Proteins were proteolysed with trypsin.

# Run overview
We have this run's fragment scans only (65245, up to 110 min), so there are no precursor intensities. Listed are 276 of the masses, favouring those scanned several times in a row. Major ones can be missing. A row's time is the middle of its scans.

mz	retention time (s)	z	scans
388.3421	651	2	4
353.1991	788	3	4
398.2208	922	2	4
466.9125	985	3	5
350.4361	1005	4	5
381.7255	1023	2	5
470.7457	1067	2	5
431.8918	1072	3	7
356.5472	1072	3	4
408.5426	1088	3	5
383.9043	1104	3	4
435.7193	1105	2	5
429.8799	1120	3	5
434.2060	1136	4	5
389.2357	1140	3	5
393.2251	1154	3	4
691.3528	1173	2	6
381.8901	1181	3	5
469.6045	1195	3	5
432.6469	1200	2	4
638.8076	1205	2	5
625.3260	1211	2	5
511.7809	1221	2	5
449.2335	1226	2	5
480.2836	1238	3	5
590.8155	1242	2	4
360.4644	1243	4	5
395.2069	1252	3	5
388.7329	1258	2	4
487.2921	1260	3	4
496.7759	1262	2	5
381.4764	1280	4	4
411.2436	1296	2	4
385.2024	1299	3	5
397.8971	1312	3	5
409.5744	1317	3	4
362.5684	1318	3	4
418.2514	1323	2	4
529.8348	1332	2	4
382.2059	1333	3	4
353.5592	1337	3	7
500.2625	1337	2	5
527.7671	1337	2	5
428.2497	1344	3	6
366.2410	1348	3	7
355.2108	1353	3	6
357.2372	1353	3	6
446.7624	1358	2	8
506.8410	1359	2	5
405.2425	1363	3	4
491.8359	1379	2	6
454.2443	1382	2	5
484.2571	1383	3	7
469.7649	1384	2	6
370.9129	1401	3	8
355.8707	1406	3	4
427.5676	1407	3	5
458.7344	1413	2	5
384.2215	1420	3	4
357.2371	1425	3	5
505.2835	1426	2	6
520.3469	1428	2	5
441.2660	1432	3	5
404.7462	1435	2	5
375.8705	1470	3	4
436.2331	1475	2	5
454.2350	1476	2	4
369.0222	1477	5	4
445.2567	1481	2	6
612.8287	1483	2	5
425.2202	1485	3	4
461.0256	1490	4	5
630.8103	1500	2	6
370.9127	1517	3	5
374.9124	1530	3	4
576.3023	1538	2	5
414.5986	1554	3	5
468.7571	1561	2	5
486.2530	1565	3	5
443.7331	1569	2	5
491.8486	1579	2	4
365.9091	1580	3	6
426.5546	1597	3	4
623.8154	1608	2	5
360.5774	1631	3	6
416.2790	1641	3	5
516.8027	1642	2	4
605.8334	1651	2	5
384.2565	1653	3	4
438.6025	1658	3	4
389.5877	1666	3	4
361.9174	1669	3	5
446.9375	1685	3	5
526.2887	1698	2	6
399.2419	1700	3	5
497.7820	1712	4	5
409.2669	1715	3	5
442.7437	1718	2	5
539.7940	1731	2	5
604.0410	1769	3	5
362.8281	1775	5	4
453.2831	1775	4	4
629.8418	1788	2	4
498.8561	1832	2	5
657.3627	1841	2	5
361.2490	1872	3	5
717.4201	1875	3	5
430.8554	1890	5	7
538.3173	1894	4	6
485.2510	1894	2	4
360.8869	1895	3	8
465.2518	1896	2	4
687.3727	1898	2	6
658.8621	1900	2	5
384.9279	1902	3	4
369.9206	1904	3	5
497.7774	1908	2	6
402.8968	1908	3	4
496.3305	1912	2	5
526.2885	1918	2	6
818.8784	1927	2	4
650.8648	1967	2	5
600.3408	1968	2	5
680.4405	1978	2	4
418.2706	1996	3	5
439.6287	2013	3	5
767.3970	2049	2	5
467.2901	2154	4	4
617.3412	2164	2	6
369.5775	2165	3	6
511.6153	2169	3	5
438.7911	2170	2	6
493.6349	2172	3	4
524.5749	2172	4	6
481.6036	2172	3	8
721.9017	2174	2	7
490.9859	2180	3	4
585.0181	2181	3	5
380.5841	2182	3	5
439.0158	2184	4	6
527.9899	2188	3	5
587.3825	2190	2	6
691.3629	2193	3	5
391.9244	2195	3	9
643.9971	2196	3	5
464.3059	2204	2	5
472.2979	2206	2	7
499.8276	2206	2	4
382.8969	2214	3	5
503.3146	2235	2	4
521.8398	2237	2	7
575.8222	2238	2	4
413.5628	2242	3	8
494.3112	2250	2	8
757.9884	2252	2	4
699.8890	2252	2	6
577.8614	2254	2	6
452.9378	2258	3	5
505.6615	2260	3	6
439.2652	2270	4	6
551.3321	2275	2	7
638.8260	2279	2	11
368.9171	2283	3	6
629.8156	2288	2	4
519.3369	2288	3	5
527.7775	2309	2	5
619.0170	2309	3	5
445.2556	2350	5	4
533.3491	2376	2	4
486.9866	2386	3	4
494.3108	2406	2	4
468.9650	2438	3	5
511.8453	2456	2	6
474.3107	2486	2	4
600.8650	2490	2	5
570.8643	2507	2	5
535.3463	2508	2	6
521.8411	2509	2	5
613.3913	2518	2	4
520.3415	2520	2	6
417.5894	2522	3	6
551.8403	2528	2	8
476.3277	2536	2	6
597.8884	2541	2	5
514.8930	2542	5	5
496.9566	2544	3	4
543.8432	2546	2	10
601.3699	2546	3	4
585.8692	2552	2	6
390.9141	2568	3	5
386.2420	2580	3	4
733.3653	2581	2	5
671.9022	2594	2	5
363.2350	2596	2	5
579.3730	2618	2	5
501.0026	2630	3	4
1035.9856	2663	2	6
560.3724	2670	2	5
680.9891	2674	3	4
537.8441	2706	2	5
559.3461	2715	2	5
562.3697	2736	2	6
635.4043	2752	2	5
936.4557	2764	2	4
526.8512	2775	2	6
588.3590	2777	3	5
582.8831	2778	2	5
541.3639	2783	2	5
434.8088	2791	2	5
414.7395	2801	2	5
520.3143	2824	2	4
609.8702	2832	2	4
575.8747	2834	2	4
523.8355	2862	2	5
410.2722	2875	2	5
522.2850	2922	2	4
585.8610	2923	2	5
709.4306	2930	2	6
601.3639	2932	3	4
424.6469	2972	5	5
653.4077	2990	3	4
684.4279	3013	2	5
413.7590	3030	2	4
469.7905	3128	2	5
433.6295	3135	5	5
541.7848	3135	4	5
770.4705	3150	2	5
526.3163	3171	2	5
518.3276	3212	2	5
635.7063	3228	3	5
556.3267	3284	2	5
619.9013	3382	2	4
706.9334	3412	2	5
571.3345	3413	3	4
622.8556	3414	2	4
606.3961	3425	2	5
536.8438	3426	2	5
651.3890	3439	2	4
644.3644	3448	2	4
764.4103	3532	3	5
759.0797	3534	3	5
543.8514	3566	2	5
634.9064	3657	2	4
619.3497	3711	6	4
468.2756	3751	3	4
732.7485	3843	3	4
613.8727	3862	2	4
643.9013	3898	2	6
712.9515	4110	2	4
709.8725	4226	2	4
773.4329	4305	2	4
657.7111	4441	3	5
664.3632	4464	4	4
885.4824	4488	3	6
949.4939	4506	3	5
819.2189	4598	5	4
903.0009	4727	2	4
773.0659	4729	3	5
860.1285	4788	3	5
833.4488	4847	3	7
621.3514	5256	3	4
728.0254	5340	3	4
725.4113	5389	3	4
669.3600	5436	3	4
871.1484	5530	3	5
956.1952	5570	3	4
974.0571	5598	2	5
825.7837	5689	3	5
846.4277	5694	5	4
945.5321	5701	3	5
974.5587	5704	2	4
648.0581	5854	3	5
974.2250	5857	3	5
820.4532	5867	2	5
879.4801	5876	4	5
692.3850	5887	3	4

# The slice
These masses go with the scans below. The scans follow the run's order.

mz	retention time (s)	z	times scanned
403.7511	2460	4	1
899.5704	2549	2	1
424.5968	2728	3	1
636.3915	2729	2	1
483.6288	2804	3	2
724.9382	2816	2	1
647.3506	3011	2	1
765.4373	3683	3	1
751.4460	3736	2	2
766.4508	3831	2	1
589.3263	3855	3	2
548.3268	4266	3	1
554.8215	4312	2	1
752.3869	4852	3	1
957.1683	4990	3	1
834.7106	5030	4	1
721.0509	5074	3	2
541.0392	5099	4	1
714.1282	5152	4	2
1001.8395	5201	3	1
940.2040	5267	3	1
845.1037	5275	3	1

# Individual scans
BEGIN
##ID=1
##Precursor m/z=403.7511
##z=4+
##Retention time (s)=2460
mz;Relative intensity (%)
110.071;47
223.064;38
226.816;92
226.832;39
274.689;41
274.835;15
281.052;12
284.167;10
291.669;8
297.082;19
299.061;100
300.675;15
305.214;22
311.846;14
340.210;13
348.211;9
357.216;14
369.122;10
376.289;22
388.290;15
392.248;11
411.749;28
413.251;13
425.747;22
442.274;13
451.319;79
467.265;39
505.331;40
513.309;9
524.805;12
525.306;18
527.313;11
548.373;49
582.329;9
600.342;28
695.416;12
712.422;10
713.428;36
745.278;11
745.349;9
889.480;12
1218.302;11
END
Call: [TMTpro]-HASIHTLPK[TMTpro], near certain, 99%
Annotation: Imm-H (110.071), y2++ (274.689), b5+++ (284.167), b3-H2O++ (291.669), b3++ (300.675), whole tag (305.214), b4-H2O++ (348.211), b4++ (357.216), b5++ (425.747), b1 (442.274), y1 (451.319), b6-H2O++ (467.265), b2 (513.309), y2 (548.373), b3-H2O (582.329), b3 (600.342), b4-H2O (695.416), b4 (713.428)

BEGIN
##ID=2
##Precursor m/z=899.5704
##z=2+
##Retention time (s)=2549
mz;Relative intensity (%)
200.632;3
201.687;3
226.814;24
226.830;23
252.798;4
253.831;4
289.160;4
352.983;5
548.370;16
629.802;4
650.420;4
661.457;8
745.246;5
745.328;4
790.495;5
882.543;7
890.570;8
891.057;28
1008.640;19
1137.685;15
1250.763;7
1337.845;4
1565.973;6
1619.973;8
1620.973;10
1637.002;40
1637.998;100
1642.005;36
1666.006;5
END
Call: [TMTpro]-RK[TMTpro]DELPK[TMTpro], near certain, 98%
Annotation: y2 (548.370), y3 (661.457), y4 (790.495), prec-H2O++ (890.570), prec-NH3++ (891.057), b3 (1008.640), b4 (1137.685), b5 (1250.763)

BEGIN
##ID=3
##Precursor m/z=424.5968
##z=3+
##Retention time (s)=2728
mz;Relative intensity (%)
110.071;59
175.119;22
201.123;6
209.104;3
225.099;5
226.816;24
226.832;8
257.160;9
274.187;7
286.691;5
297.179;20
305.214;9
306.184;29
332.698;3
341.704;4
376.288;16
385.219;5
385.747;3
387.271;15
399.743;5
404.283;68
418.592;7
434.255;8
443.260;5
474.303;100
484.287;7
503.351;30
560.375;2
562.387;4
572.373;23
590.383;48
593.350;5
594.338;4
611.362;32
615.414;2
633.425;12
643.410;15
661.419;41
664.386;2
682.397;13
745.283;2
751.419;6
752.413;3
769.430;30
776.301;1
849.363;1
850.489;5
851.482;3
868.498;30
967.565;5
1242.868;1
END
Call: [TMTpro]-VVSAHSLVR, near certain, 99%
Annotation: Imm-H (110.071), y1 (175.119), SL internal (201.123), AH internal (209.104), HS internal (225.099), y2-NH3 (257.160), y2 (274.187), y5-H2O++ (297.179), whole tag (305.214), y5++ (306.184), y6-H2O++ (332.698), y6++ (341.704), a1 (376.288), y7++ (385.219), y3 (387.271), b5++ (399.743), b1 (404.283), prec-H2O+++ (418.592), b6-H2O++ (434.255), b6++ (443.260), y4 (474.303), b2 (503.351), a3 (562.387), b3-H2O (572.373), b3 (590.383), y5-H2O (593.350), y5-NH3 (594.338), y5 (611.362), a4 (633.425), b4-H2O (643.410), b4 (661.419), y6-H2O (664.386), y6 (682.397), y7-H2O (751.419), y7 (769.430), y8-H2O (850.489), y8 (868.498)

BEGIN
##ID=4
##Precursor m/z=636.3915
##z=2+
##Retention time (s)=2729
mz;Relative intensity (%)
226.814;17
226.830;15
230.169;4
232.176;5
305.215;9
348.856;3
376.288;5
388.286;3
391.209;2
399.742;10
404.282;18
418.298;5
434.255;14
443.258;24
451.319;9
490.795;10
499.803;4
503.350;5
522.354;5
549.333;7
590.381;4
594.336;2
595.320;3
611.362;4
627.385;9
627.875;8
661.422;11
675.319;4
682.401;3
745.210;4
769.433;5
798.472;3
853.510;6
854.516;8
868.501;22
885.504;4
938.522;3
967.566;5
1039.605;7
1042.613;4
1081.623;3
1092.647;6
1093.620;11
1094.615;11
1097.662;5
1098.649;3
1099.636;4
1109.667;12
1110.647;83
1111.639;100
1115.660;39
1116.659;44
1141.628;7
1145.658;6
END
Same neutral mass as scan 3, in a different charge state and at about the same time. Shared peaks include that scan's b3, b4, b5++, b6++, y5, y6, y7 and y8.
Call: [TMTpro]-VVSAHSLVR, near certain, 99%
Annotation: whole tag (305.215), a1 (376.288), b5++ (399.742), b1 (404.282), b6-H2O++ (434.255), b6++ (443.258), b7-H2O++ (490.795), b7++ (499.803), b2 (503.350), b8++ (549.333), b3 (590.381), y5-NH3 (594.336), y5 (611.362), prec-H2O++ (627.385), prec-NH3++ (627.875), b4 (661.422), y6 (682.401), y7 (769.433), b5 (798.472), y8 (868.501), b6 (885.504), b8 (1097.662)

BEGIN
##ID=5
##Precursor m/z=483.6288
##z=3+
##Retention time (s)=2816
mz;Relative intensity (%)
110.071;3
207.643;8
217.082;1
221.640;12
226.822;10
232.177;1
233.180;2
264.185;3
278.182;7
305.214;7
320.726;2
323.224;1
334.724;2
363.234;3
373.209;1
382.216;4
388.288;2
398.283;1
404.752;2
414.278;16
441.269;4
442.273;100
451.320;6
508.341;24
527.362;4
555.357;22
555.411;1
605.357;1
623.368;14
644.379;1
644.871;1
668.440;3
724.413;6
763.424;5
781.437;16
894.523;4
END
Call: [TMTpro]-HILGTDGK[TMTpro], near certain, 99%
Annotation: Imm-H (110.071), TD internal (217.082), b1++ (221.640), b2++ (278.182), whole tag (305.214), b3++ (334.724), b4++ (363.234), y5-H2O++ (382.216), b5-H2O++ (404.752), a1 (414.278), b1 (442.273), y1 (451.320), y2 (508.341), a2 (527.362), b2 (555.357), y3-H2O (605.357), y3 (623.368), b3 (668.440), y4 (724.413), y5-H2O (763.424), y5 (781.437), y6 (894.523)

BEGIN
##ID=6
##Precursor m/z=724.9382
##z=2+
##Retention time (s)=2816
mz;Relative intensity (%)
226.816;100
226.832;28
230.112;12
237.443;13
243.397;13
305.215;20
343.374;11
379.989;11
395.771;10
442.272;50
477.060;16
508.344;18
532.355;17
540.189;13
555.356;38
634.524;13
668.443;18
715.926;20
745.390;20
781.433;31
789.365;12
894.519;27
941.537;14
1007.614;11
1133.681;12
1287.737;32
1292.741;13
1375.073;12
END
The same neutral mass as scan 5, in a different charge state and at about the same time. The peaks in common include that scan's b1, b2, b3, y2, y5 and y6.
Call: [TMTpro]-HILGTDGK[TMTpro], near certain, 98%
Annotation: whole tag (305.215), b1 (442.272), y2 (508.344), b2 (555.356), b3 (668.443), prec-H2O++ (715.926), y5 (781.433), y6 (894.519), b6 (941.537), y7 (1007.614)

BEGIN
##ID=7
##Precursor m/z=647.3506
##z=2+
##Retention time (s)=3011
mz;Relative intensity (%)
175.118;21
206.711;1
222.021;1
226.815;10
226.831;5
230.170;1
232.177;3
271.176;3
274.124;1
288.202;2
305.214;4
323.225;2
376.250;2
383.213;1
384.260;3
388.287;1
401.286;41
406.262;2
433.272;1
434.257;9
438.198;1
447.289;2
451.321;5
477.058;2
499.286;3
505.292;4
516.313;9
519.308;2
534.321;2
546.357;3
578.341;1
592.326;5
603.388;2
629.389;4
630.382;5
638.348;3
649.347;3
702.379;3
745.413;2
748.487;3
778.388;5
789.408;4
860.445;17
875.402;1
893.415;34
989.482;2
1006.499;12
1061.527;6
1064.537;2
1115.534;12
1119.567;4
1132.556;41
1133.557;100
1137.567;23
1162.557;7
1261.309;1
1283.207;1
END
Call: [TMTpro]-EASGEDLLR, near certain, 99%
Annotation: y1 (175.118), y2-NH3 (271.176), y2 (288.202), whole tag (305.214), y3-NH3 (384.260), y3 (401.286), a1 (406.262), b1 (434.257), y4-NH3 (499.286), b2 (505.292), y4 (516.313), b3 (592.326), prec-H2O++ (638.348), b4 (649.347), y6 (702.379), b5 (778.388), y7 (789.408), y8 (860.445), b6-H2O (875.402), b6 (893.415), b7 (1006.499)

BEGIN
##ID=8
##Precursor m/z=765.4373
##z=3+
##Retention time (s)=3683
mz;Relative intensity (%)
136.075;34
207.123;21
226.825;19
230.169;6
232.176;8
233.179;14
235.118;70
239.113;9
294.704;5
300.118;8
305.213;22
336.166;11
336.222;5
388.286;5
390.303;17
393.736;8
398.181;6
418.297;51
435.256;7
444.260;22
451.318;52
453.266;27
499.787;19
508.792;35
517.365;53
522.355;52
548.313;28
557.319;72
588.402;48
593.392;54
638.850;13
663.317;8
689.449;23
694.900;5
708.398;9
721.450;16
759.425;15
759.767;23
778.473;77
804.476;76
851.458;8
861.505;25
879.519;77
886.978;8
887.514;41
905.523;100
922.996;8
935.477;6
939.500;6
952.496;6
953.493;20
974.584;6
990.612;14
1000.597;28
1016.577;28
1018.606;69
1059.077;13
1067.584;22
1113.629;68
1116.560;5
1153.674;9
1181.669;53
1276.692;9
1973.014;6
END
Call: [TMTpro]-LVATDTIYPHTGQAAK[TMTpro], near certain, 99%
Annotation: Imm-Y (136.075), PH-CO internal (207.123), PH internal (235.118), HT internal (239.113), whole tag (305.213), PHT internal (336.166), a1 (390.303), YPH internal (398.181), b1 (418.297), y1 (451.318), y7-H2O++ (499.787), y7++ (508.792), b2 (517.365), y2 (522.355), y8-H2O++ (548.313), y8++ (557.319), b3 (588.402), y3 (593.392), y9++ (638.850), b4 (689.449), b10++ (708.398), y4 (721.450), prec-H2O+++ (759.425), prec-NH3+++ (759.767), y5 (778.473), b5 (804.476), b13++ (851.458), y6-H2O (861.505), y6 (879.519), b14++ (886.978), b6-H2O (887.514), b6 (905.523), a7 (990.612), b7-H2O (1000.597), y7 (1016.577), b7 (1018.606), y8 (1113.629), a8 (1153.674), b8 (1181.669), y9 (1276.692)

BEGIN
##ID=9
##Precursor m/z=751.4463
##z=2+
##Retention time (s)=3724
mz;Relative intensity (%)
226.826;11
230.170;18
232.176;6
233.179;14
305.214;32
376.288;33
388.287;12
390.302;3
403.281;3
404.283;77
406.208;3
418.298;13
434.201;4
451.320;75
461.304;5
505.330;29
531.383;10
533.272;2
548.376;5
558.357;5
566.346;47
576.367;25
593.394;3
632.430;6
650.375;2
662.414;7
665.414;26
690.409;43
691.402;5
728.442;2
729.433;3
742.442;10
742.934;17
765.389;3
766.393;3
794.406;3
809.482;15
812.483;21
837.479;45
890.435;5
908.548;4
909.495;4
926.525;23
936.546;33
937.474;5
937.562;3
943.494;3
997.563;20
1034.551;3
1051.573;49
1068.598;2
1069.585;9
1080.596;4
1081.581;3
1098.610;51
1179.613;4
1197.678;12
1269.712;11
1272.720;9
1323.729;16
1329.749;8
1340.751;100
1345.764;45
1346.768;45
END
Call: [TMTpro]-VTANFVDK[TMTpro], near certain, 99%
Annotation: whole tag (305.214), a1 (376.288), b1 (404.283), TANF internal (434.201), y1 (451.320), b2 (505.330), a3 (548.376), b3-H2O (558.357), y2 (566.346), b3 (576.367), a4 (662.414), y3 (665.414), b4 (690.409), prec-H2O++ (742.442), prec-NH3++ (742.934), a5 (809.482), y4 (812.483), b5 (837.479), a6 (908.548), y5-NH3 (909.495), y5 (926.525), b6 (936.546), y6 (997.563), b7-NH3 (1034.551), b7 (1051.573), y7-H2O (1080.596), y7-NH3 (1081.581), y7 (1098.610)

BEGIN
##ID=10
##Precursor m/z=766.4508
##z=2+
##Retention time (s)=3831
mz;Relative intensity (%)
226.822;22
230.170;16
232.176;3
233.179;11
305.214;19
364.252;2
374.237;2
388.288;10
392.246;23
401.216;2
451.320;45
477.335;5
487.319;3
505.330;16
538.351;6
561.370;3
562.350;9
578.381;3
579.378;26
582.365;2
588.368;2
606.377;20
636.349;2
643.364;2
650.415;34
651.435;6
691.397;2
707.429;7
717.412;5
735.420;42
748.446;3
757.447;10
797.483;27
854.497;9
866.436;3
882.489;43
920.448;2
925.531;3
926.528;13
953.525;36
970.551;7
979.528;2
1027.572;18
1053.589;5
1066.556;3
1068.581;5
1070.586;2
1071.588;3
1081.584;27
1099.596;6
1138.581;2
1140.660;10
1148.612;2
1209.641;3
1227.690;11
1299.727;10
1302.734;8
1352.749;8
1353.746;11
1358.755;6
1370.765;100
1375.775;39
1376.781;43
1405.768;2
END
Call: [TMTpro]-SLTEFAQK[TMTpro], near certain, 99%
Annotation: whole tag (305.214), a1 (364.252), b1 (392.246), y1 (451.320), a2 (477.335), b2-H2O (487.319), b2 (505.330), y2-H2O (561.370), y2-NH3 (562.350), a3 (578.381), y2 (579.378), b3-H2O (588.368), b3 (606.377), y3 (650.415), a4 (707.429), b4-H2O (717.412), b4 (735.420), prec-H2O++ (757.447), y4 (797.483), a5 (854.497), b5 (882.489), a6 (925.531), y5 (926.528), b6 (953.525), y6 (1027.572), a7 (1053.589), b7 (1081.584), y7 (1140.660)

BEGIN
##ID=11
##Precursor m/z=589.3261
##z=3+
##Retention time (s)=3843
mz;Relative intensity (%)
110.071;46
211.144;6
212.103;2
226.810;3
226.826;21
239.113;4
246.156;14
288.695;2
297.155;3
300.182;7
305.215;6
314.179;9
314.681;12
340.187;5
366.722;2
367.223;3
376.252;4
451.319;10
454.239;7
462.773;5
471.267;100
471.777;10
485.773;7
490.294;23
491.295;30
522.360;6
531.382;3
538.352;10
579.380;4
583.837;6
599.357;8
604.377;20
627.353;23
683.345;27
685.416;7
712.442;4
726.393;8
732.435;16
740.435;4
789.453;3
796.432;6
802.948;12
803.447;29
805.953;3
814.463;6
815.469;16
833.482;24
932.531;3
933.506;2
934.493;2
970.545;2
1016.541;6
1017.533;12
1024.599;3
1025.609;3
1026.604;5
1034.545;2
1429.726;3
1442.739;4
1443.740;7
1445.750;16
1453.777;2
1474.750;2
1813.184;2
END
Call: [TMTpro]-WIQTHIPDPAQR, near certain, 99%
Annotation: Imm-H (110.071), IP internal (211.144), TH internal (239.113), PAQ internal (297.155), whole tag (305.215), y4-NH3 (454.239), y4 (471.267), b5++ (485.773), b1 (491.295), b2 (604.377), y6 (683.345), b3 (732.435), y7 (796.432), b4-H2O (815.469), b4 (833.482), b5 (970.545), y9-H2O (1016.541), y9 (1034.545)

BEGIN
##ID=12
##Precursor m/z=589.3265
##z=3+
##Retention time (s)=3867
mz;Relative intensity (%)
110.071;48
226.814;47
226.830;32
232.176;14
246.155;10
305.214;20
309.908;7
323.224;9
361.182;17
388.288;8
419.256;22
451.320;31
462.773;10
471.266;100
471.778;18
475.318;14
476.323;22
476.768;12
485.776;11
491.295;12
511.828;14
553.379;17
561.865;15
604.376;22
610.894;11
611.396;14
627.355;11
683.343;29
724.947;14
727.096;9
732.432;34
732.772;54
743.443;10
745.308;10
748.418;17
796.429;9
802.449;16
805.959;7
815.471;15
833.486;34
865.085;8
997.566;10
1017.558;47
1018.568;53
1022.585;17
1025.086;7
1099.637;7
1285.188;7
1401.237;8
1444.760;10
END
The same precursor as scan 11 and at about the same time. Recurring here: that scan's b1, b2, b3, b4, b5++, y4, y6 and y7.
Call: [TMTpro]-WIQTHIPDPAQR, near certain, 99%
Annotation: Imm-H (110.071), whole tag (305.214), y4 (471.266), b5-H2O++ (476.768), b5++ (485.776), b1 (491.295), b2 (604.376), y6 (683.343), b3 (732.432), y7 (796.429), b4-H2O (815.471), b4 (833.486)

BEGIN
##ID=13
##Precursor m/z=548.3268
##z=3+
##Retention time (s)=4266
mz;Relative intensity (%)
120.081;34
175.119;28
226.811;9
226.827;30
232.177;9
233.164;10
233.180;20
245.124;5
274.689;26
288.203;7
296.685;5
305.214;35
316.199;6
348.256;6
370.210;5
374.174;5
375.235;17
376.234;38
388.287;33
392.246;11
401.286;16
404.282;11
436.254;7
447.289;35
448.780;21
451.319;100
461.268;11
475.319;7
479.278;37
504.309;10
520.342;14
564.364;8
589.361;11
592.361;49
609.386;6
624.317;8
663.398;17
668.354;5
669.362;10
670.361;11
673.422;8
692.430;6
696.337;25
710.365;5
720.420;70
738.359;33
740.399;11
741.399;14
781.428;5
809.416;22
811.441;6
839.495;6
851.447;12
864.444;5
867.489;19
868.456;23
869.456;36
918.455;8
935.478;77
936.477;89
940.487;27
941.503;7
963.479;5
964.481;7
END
Call: [TMTpro]-SSLQFIDPK[TMTpro], near certain, 99%
Annotation: Imm-F (120.081), y2++ (274.689), whole tag (305.214), b1 (392.246), y1 (451.319), b2-H2O (461.268), b2 (479.278), a3 (564.364), b3 (592.361), y3 (663.398), a4 (692.430), b4 (720.420), a5 (839.495), b5 (867.489)

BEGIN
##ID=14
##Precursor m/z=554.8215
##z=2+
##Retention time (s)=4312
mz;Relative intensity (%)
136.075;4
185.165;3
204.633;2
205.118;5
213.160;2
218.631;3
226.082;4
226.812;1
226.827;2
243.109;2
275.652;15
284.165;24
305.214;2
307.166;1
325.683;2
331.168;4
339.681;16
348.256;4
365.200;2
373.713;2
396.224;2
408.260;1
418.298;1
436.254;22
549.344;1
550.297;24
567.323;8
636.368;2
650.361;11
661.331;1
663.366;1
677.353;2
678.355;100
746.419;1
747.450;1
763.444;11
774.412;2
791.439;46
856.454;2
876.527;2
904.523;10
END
Call: [TMTpro]-MNQLLVS, near certain, 98%
Annotation: LV-CO internal (185.165), y2 (205.118), LV internal (213.160), NQ internal (243.109), whole tag (305.214), a1 (408.260), b1 (436.254), b2 (550.297), a3 (650.361), b3-NH3 (661.331), b3 (678.355), a4 (763.444), b4-NH3 (774.412), b4 (791.439), a5 (876.527), b5 (904.523)

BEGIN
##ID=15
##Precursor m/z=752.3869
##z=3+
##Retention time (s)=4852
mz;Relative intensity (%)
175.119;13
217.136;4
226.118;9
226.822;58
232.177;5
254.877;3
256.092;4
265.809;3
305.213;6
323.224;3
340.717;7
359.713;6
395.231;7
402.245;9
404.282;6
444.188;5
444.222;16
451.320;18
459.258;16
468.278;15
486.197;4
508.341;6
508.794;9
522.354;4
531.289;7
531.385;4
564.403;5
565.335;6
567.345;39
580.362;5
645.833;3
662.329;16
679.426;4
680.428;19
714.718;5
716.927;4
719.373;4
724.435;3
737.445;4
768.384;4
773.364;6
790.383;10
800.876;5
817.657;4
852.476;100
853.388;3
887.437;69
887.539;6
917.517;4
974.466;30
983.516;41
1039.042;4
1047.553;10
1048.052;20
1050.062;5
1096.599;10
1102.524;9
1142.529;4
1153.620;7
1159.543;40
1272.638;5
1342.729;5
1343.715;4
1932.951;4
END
Call: [TMTpro]-YVLGDMLGQSPQMEQVR, near certain, 99%
Annotation: y1 (175.119), PQ internal (226.118), whole tag (305.213), y3 (402.245), SPQM internal (444.188), y7++ (444.222), b1 (468.278), PQME internal (486.197), y4 (531.289), b2 (567.345), y5 (662.329), b3 (680.428), b4 (737.445), y6-NH3 (773.364), y6 (790.383), b5 (852.476), y7 (887.437), y8 (974.466), b6 (983.516), b7 (1096.599), y9 (1102.524), y10-NH3 (1142.529), b8 (1153.620), y10 (1159.543), y11 (1272.638)

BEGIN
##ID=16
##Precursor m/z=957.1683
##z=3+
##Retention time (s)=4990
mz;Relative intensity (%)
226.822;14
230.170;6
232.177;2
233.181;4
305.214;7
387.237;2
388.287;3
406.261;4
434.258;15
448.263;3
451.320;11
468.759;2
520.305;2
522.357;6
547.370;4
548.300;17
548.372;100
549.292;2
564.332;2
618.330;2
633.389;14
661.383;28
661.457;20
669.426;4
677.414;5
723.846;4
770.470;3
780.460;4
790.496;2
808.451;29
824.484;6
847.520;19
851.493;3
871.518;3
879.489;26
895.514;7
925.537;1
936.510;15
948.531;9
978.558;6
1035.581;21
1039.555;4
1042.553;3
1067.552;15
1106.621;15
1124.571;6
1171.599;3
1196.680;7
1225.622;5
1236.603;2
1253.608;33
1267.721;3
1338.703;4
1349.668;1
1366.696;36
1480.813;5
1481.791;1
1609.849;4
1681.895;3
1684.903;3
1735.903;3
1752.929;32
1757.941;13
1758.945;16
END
Call: [TMTpro]-TGTLFAM[Oxidation]EQM[Oxidation]GVAPDLTTFAK[TMTpro], very likely, 90%
Annotation: whole tag (305.214), b1 (406.261), y1 (451.320), y2 (522.357), b3 (564.332), y3 (669.426), b4 (677.414), y4 (770.470), b5 (824.484), y5 (871.518), b6 (895.514), b7-CH4SO (978.558), b7 (1042.553), b8 (1171.599), y8 (1196.680), y9 (1267.721)

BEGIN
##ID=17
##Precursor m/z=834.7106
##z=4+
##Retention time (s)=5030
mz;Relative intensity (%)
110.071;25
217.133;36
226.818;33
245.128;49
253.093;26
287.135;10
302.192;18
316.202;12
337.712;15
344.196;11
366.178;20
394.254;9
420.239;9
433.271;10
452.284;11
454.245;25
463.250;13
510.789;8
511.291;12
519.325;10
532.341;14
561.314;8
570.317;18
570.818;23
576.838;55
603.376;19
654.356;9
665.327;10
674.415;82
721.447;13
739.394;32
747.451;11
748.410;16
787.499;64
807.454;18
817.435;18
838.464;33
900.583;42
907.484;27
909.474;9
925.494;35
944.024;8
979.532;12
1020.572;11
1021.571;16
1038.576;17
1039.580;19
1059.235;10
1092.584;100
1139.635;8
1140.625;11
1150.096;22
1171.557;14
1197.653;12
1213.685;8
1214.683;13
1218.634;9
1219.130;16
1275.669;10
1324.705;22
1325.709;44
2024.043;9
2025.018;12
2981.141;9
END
Call: [TMTpro]-QVAAILHDPEASENDK[TMTpro]YVALQFLR, near certain, 99%
Annotation: Imm-H (110.071), LHD internal (366.178), b1 (433.271), b7++ (519.325), b2 (532.341), b8++ (576.838), b3 (603.376), b4 (674.415), y9++ (721.447), y6 (747.451), b5 (787.499), b6 (900.583), y13++ (944.024), y14++ (979.532), y16++ (1092.584), y17++ (1150.096), y18++ (1218.634), y18++ iso1 (1219.130)

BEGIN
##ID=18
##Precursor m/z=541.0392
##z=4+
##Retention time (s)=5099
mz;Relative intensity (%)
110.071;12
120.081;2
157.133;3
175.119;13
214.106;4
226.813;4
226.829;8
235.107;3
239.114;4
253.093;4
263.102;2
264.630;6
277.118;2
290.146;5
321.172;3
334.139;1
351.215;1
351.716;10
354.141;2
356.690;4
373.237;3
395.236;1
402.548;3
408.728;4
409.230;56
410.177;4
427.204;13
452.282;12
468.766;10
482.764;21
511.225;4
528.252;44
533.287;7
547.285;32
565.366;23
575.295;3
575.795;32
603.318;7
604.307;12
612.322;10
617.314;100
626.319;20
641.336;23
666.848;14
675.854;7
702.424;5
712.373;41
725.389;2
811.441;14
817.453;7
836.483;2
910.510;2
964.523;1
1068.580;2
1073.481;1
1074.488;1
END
Call: [TMTpro]-FLHDFEGTVVAITHDR, near certain, 99%
Annotation: Imm-H (110.071), Imm-F (120.081), y1 (175.119), y3++ (214.106), DF-CO internal (235.107), TH internal (239.114), HD internal (253.093), DF internal (263.102), y4++ (264.630), FE internal (277.118), y2 (290.146), y5++ (321.172), FEG internal (334.139), b3++ (351.716), THD internal (354.141), y6++ (356.690), b4++ (409.230), y3-NH3 (410.177), y3 (427.204), b1 (452.282), b5++ (482.764), y4-NH3 (511.225), y4 (528.252), b6++ (547.285), b2 (565.366), b7++ (575.795), b8-H2O++ (617.314), b8++ (626.319), y5 (641.336), b9-H2O++ (666.848), b9++ (675.854), b3 (702.424), y6 (712.373), b10++ (725.389), y7 (811.441), b4 (817.453), y8 (910.510), b5 (964.523), y10 (1068.580)

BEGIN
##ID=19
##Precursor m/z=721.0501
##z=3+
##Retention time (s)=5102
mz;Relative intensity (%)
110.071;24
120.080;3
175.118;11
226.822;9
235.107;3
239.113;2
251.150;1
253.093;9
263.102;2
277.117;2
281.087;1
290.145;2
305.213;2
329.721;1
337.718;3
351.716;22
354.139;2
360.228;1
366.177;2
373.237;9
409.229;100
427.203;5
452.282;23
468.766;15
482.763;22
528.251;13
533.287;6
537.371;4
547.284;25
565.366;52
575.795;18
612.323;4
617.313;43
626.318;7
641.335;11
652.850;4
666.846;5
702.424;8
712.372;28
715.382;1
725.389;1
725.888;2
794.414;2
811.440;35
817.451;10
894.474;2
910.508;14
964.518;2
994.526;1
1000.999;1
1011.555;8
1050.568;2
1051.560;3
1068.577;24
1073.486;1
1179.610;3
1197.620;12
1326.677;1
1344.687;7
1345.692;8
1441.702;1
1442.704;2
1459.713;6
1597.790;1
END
The same neutral mass as scan 18, at another charge and at about the same time. The peaks in common include scan 18's y2, y3, y4, y5, y6, y7, y8 and y10.
Call: [TMTpro]-FLHDFEGTVVAITHDR, near certain, 99%
Annotation: Imm-H (110.071), Imm-F (120.080), y1 (175.118), DF-CO internal (235.107), TH internal (239.113), LH internal (251.150), HD internal (253.093), DF internal (263.102), FE internal (277.117), y2 (290.145), whole tag (305.213), b3++ (351.716), THD internal (354.139), LHD internal (366.177), b4++ (409.229), y3 (427.203), b1 (452.282), b5++ (482.763), y4 (528.251), a2 (537.371), b6++ (547.284), b2 (565.366), b7++ (575.795), b8-H2O++ (617.313), b8++ (626.318), y5 (641.335), b9-H2O++ (666.846), b3 (702.424), y6 (712.372), b10++ (725.389), b10++ iso1 (725.888), y7-NH3 (794.414), y7 (811.440), b4 (817.451), y8 (910.508), b5 (964.518), y9-NH3 (994.526), y9 (1011.555), y10-H2O (1050.568), y10-NH3 (1051.560), y10 (1068.577), y11-H2O (1179.610), y11 (1197.620), y12-H2O (1326.677), y12 (1344.687), y12 iso1 (1345.692), y13-H2O (1441.702), y13-H2O iso1 (1442.704), y13 (1459.713)

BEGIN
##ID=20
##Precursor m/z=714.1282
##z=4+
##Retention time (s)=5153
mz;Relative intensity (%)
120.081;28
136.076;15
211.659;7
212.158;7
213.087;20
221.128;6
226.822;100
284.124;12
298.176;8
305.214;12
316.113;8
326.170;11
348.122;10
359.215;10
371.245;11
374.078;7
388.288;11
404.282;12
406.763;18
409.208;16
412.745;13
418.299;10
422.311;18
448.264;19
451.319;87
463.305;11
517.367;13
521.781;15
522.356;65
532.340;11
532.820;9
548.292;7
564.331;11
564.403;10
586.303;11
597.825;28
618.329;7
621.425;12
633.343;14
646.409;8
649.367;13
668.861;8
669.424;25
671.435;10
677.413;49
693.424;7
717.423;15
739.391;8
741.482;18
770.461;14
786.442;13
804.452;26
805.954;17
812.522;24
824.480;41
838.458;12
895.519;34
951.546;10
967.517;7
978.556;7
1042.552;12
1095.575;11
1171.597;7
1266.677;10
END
Against scan 16, this peptide measures about 16.00 Da lighter. Shared peaks include scan 16's b4, b5, b6, b7, b8, y1, y2 and y3.
Call: [TMTpro]-TGTLFAM[Oxidation]EQMGVAPDLTTFAK[TMTpro], near certain, 99%
Annotation: Imm-F (120.081), APD internal (284.124), whole tag (305.214), PDL internal (326.170), AM[Oxidation]E internal (348.122), y1 (451.319), y2 (522.356), b3 (564.331), y3 (669.424), b4 (677.413), b5 (824.480), b6 (895.519), b7-CH4SO (978.556), b7 (1042.552), b8 (1171.597)

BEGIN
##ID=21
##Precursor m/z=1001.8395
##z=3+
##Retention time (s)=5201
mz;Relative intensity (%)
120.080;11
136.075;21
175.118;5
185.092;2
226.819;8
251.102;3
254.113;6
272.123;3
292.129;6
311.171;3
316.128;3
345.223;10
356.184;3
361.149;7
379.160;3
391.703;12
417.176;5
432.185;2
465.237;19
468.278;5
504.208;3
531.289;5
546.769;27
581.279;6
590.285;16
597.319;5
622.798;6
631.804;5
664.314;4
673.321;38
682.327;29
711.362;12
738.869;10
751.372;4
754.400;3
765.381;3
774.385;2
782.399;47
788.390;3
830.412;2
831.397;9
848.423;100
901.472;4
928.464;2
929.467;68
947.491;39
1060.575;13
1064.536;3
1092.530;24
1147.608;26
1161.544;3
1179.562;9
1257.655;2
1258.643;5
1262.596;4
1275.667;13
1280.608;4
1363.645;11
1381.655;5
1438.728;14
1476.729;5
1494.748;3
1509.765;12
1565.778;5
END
Call: [TMTpro]-YENAFYSTTIAYQSIVPGYGEGLR, near certain, 99%
Annotation: Imm-F (120.080), Imm-Y (136.075), y1 (175.118), YS internal (251.102), YQ internal (292.129), y3 (345.223), YQS-H2O internal (361.149), YQS internal (379.160), b1 (468.278), PGYGE internal (504.208), y5 (531.289), b2 (597.319), b3 (711.362), y7 (751.372), a4 (754.400), b4 (782.399), y8-H2O (830.412), y8-NH3 (831.397), y8 (848.423), a5 (901.472), b5 (929.467), y9 (947.491), y10 (1060.575), a6 (1064.536), b6 (1092.530), y11 (1147.608), b7-H2O (1161.544), b7 (1179.562), y12-H2O (1257.655), y12-NH3 (1258.643), b8-H2O (1262.596), y12 (1275.667), b8 (1280.608), b9-H2O (1363.645), b9 (1381.655), y13 (1438.728), b10-H2O (1476.729), b10 (1494.748), y14 (1509.765), b11 (1565.778)

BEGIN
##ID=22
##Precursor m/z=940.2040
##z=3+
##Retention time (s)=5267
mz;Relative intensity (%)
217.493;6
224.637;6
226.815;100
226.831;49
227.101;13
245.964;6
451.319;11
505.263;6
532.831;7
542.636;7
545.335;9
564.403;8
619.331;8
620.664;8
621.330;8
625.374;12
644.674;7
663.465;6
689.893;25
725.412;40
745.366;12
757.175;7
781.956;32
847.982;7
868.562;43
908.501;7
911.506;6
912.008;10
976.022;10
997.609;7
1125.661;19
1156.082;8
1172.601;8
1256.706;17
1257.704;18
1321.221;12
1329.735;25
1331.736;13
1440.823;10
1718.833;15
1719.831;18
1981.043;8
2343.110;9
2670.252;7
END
Call: [TMTpro]-TK[TMTpro]PENAEALMQEPLIAVLSR, near certain, 99%
Annotation: b4++ (532.831), y5 (545.335), b6++ (625.374), b7++ (689.893), b8++ (725.412), b9++ (781.956), y8 (868.562), b11++ (911.506), b11++ iso1 (912.008), b12++ (976.022), y9 (997.609), y10 (1125.661), y11 (1256.706), y11 iso1 (1257.704), y13 (1440.823), y18 (1981.043)

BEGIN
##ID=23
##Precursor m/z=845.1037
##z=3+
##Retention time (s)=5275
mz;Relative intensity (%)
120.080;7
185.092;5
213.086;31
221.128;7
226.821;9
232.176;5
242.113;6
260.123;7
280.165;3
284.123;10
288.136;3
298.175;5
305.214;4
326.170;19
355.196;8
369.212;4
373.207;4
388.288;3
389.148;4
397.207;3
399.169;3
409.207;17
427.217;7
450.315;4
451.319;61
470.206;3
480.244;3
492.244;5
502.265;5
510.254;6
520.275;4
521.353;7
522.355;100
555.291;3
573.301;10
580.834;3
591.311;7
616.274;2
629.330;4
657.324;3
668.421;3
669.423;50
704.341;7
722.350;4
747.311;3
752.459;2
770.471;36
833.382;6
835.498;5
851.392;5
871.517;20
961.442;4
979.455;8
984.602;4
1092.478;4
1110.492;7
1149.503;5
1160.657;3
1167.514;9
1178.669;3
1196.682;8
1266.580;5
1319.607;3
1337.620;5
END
Compared with scan 20, this peptide measures about 320.19 Da lighter. Shared peaks include that scan's y1, y2 and y3. Shifted by that mass: scan 20's b7 to 722.350, b8 to 851.392.
Call: TGTLFAMEQMGVAPDLTTFAK[TMTpro], near certain, 99%
Annotation: Imm-F (120.080), PD-CO internal (185.092), PD internal (213.086), b3-H2O (242.113), b3 (260.123), APD internal (284.123), MGV internal (288.136), whole tag (305.214), PDL internal (326.170), b4-H2O (355.196), b4 (373.207), MEQ internal (389.148), APDL internal (397.207), PDLT internal (427.217), y1 (451.319), b5-H2O (502.265), b5 (520.275), y2 (522.355), b6-H2O (573.301), b6 (591.311), y3 (669.423), b7-H2O (704.341), b7 (722.350), y4-H2O (752.459), y4 (770.471), b8-H2O (833.382), b8 (851.392), y5 (871.517), b9-H2O (961.442), b9 (979.455), y6 (984.602), b10-H2O (1092.478), b10 (1110.492), b11-H2O (1149.503), b11 (1167.514), y8-H2O (1178.669), y8 (1196.682), b12 (1266.580), b13-H2O (1319.607), b13 (1337.620)

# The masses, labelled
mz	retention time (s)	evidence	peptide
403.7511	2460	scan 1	[TMTpro]-HASIHTLPK[TMTpro]
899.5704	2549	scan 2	[TMTpro]-RK[TMTpro]DELPK[TMTpro]
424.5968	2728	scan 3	[TMTpro]-VVSAHSLVR
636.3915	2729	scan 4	[TMTpro]-VVSAHSLVR
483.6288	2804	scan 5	[TMTpro]-HILGTDGK[TMTpro]
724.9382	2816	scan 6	[TMTpro]-HILGTDGK[TMTpro]
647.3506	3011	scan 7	[TMTpro]-EASGEDLLR
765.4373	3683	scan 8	[TMTpro]-LVATDTIYPHTGQAAK[TMTpro]
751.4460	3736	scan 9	[TMTpro]-VTANFVDK[TMTpro]
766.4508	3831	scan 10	[TMTpro]-SLTEFAQK[TMTpro]
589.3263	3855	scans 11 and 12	[TMTpro]-WIQTHIPDPAQR
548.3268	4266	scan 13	[TMTpro]-SSLQFIDPK[TMTpro]
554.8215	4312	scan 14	[TMTpro]-MNQLLVS
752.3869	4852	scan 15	[TMTpro]-YVLGDMLGQSPQMEQVR
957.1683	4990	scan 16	[TMTpro]-TGTLFAM[Oxidation]EQM[Oxidation]GVAPDLTTFAK[TMTpro]
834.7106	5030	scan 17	[TMTpro]-QVAAILHDPEASENDK[TMTpro]YVALQFLR
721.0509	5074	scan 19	[TMTpro]-FLHDFEGTVVAITHDR
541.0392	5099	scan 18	[TMTpro]-FLHDFEGTVVAITHDR
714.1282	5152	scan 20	[TMTpro]-TGTLFAM[Oxidation]EQMGVAPDLTTFAK[TMTpro]
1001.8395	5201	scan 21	[TMTpro]-YENAFYSTTIAYQSIVPGYGEGLR
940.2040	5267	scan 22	[TMTpro]-TK[TMTpro]PENAEALMQEPLIAVLSR
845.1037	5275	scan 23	TGTLFAMEQMGVAPDLTTFAK[TMTpro]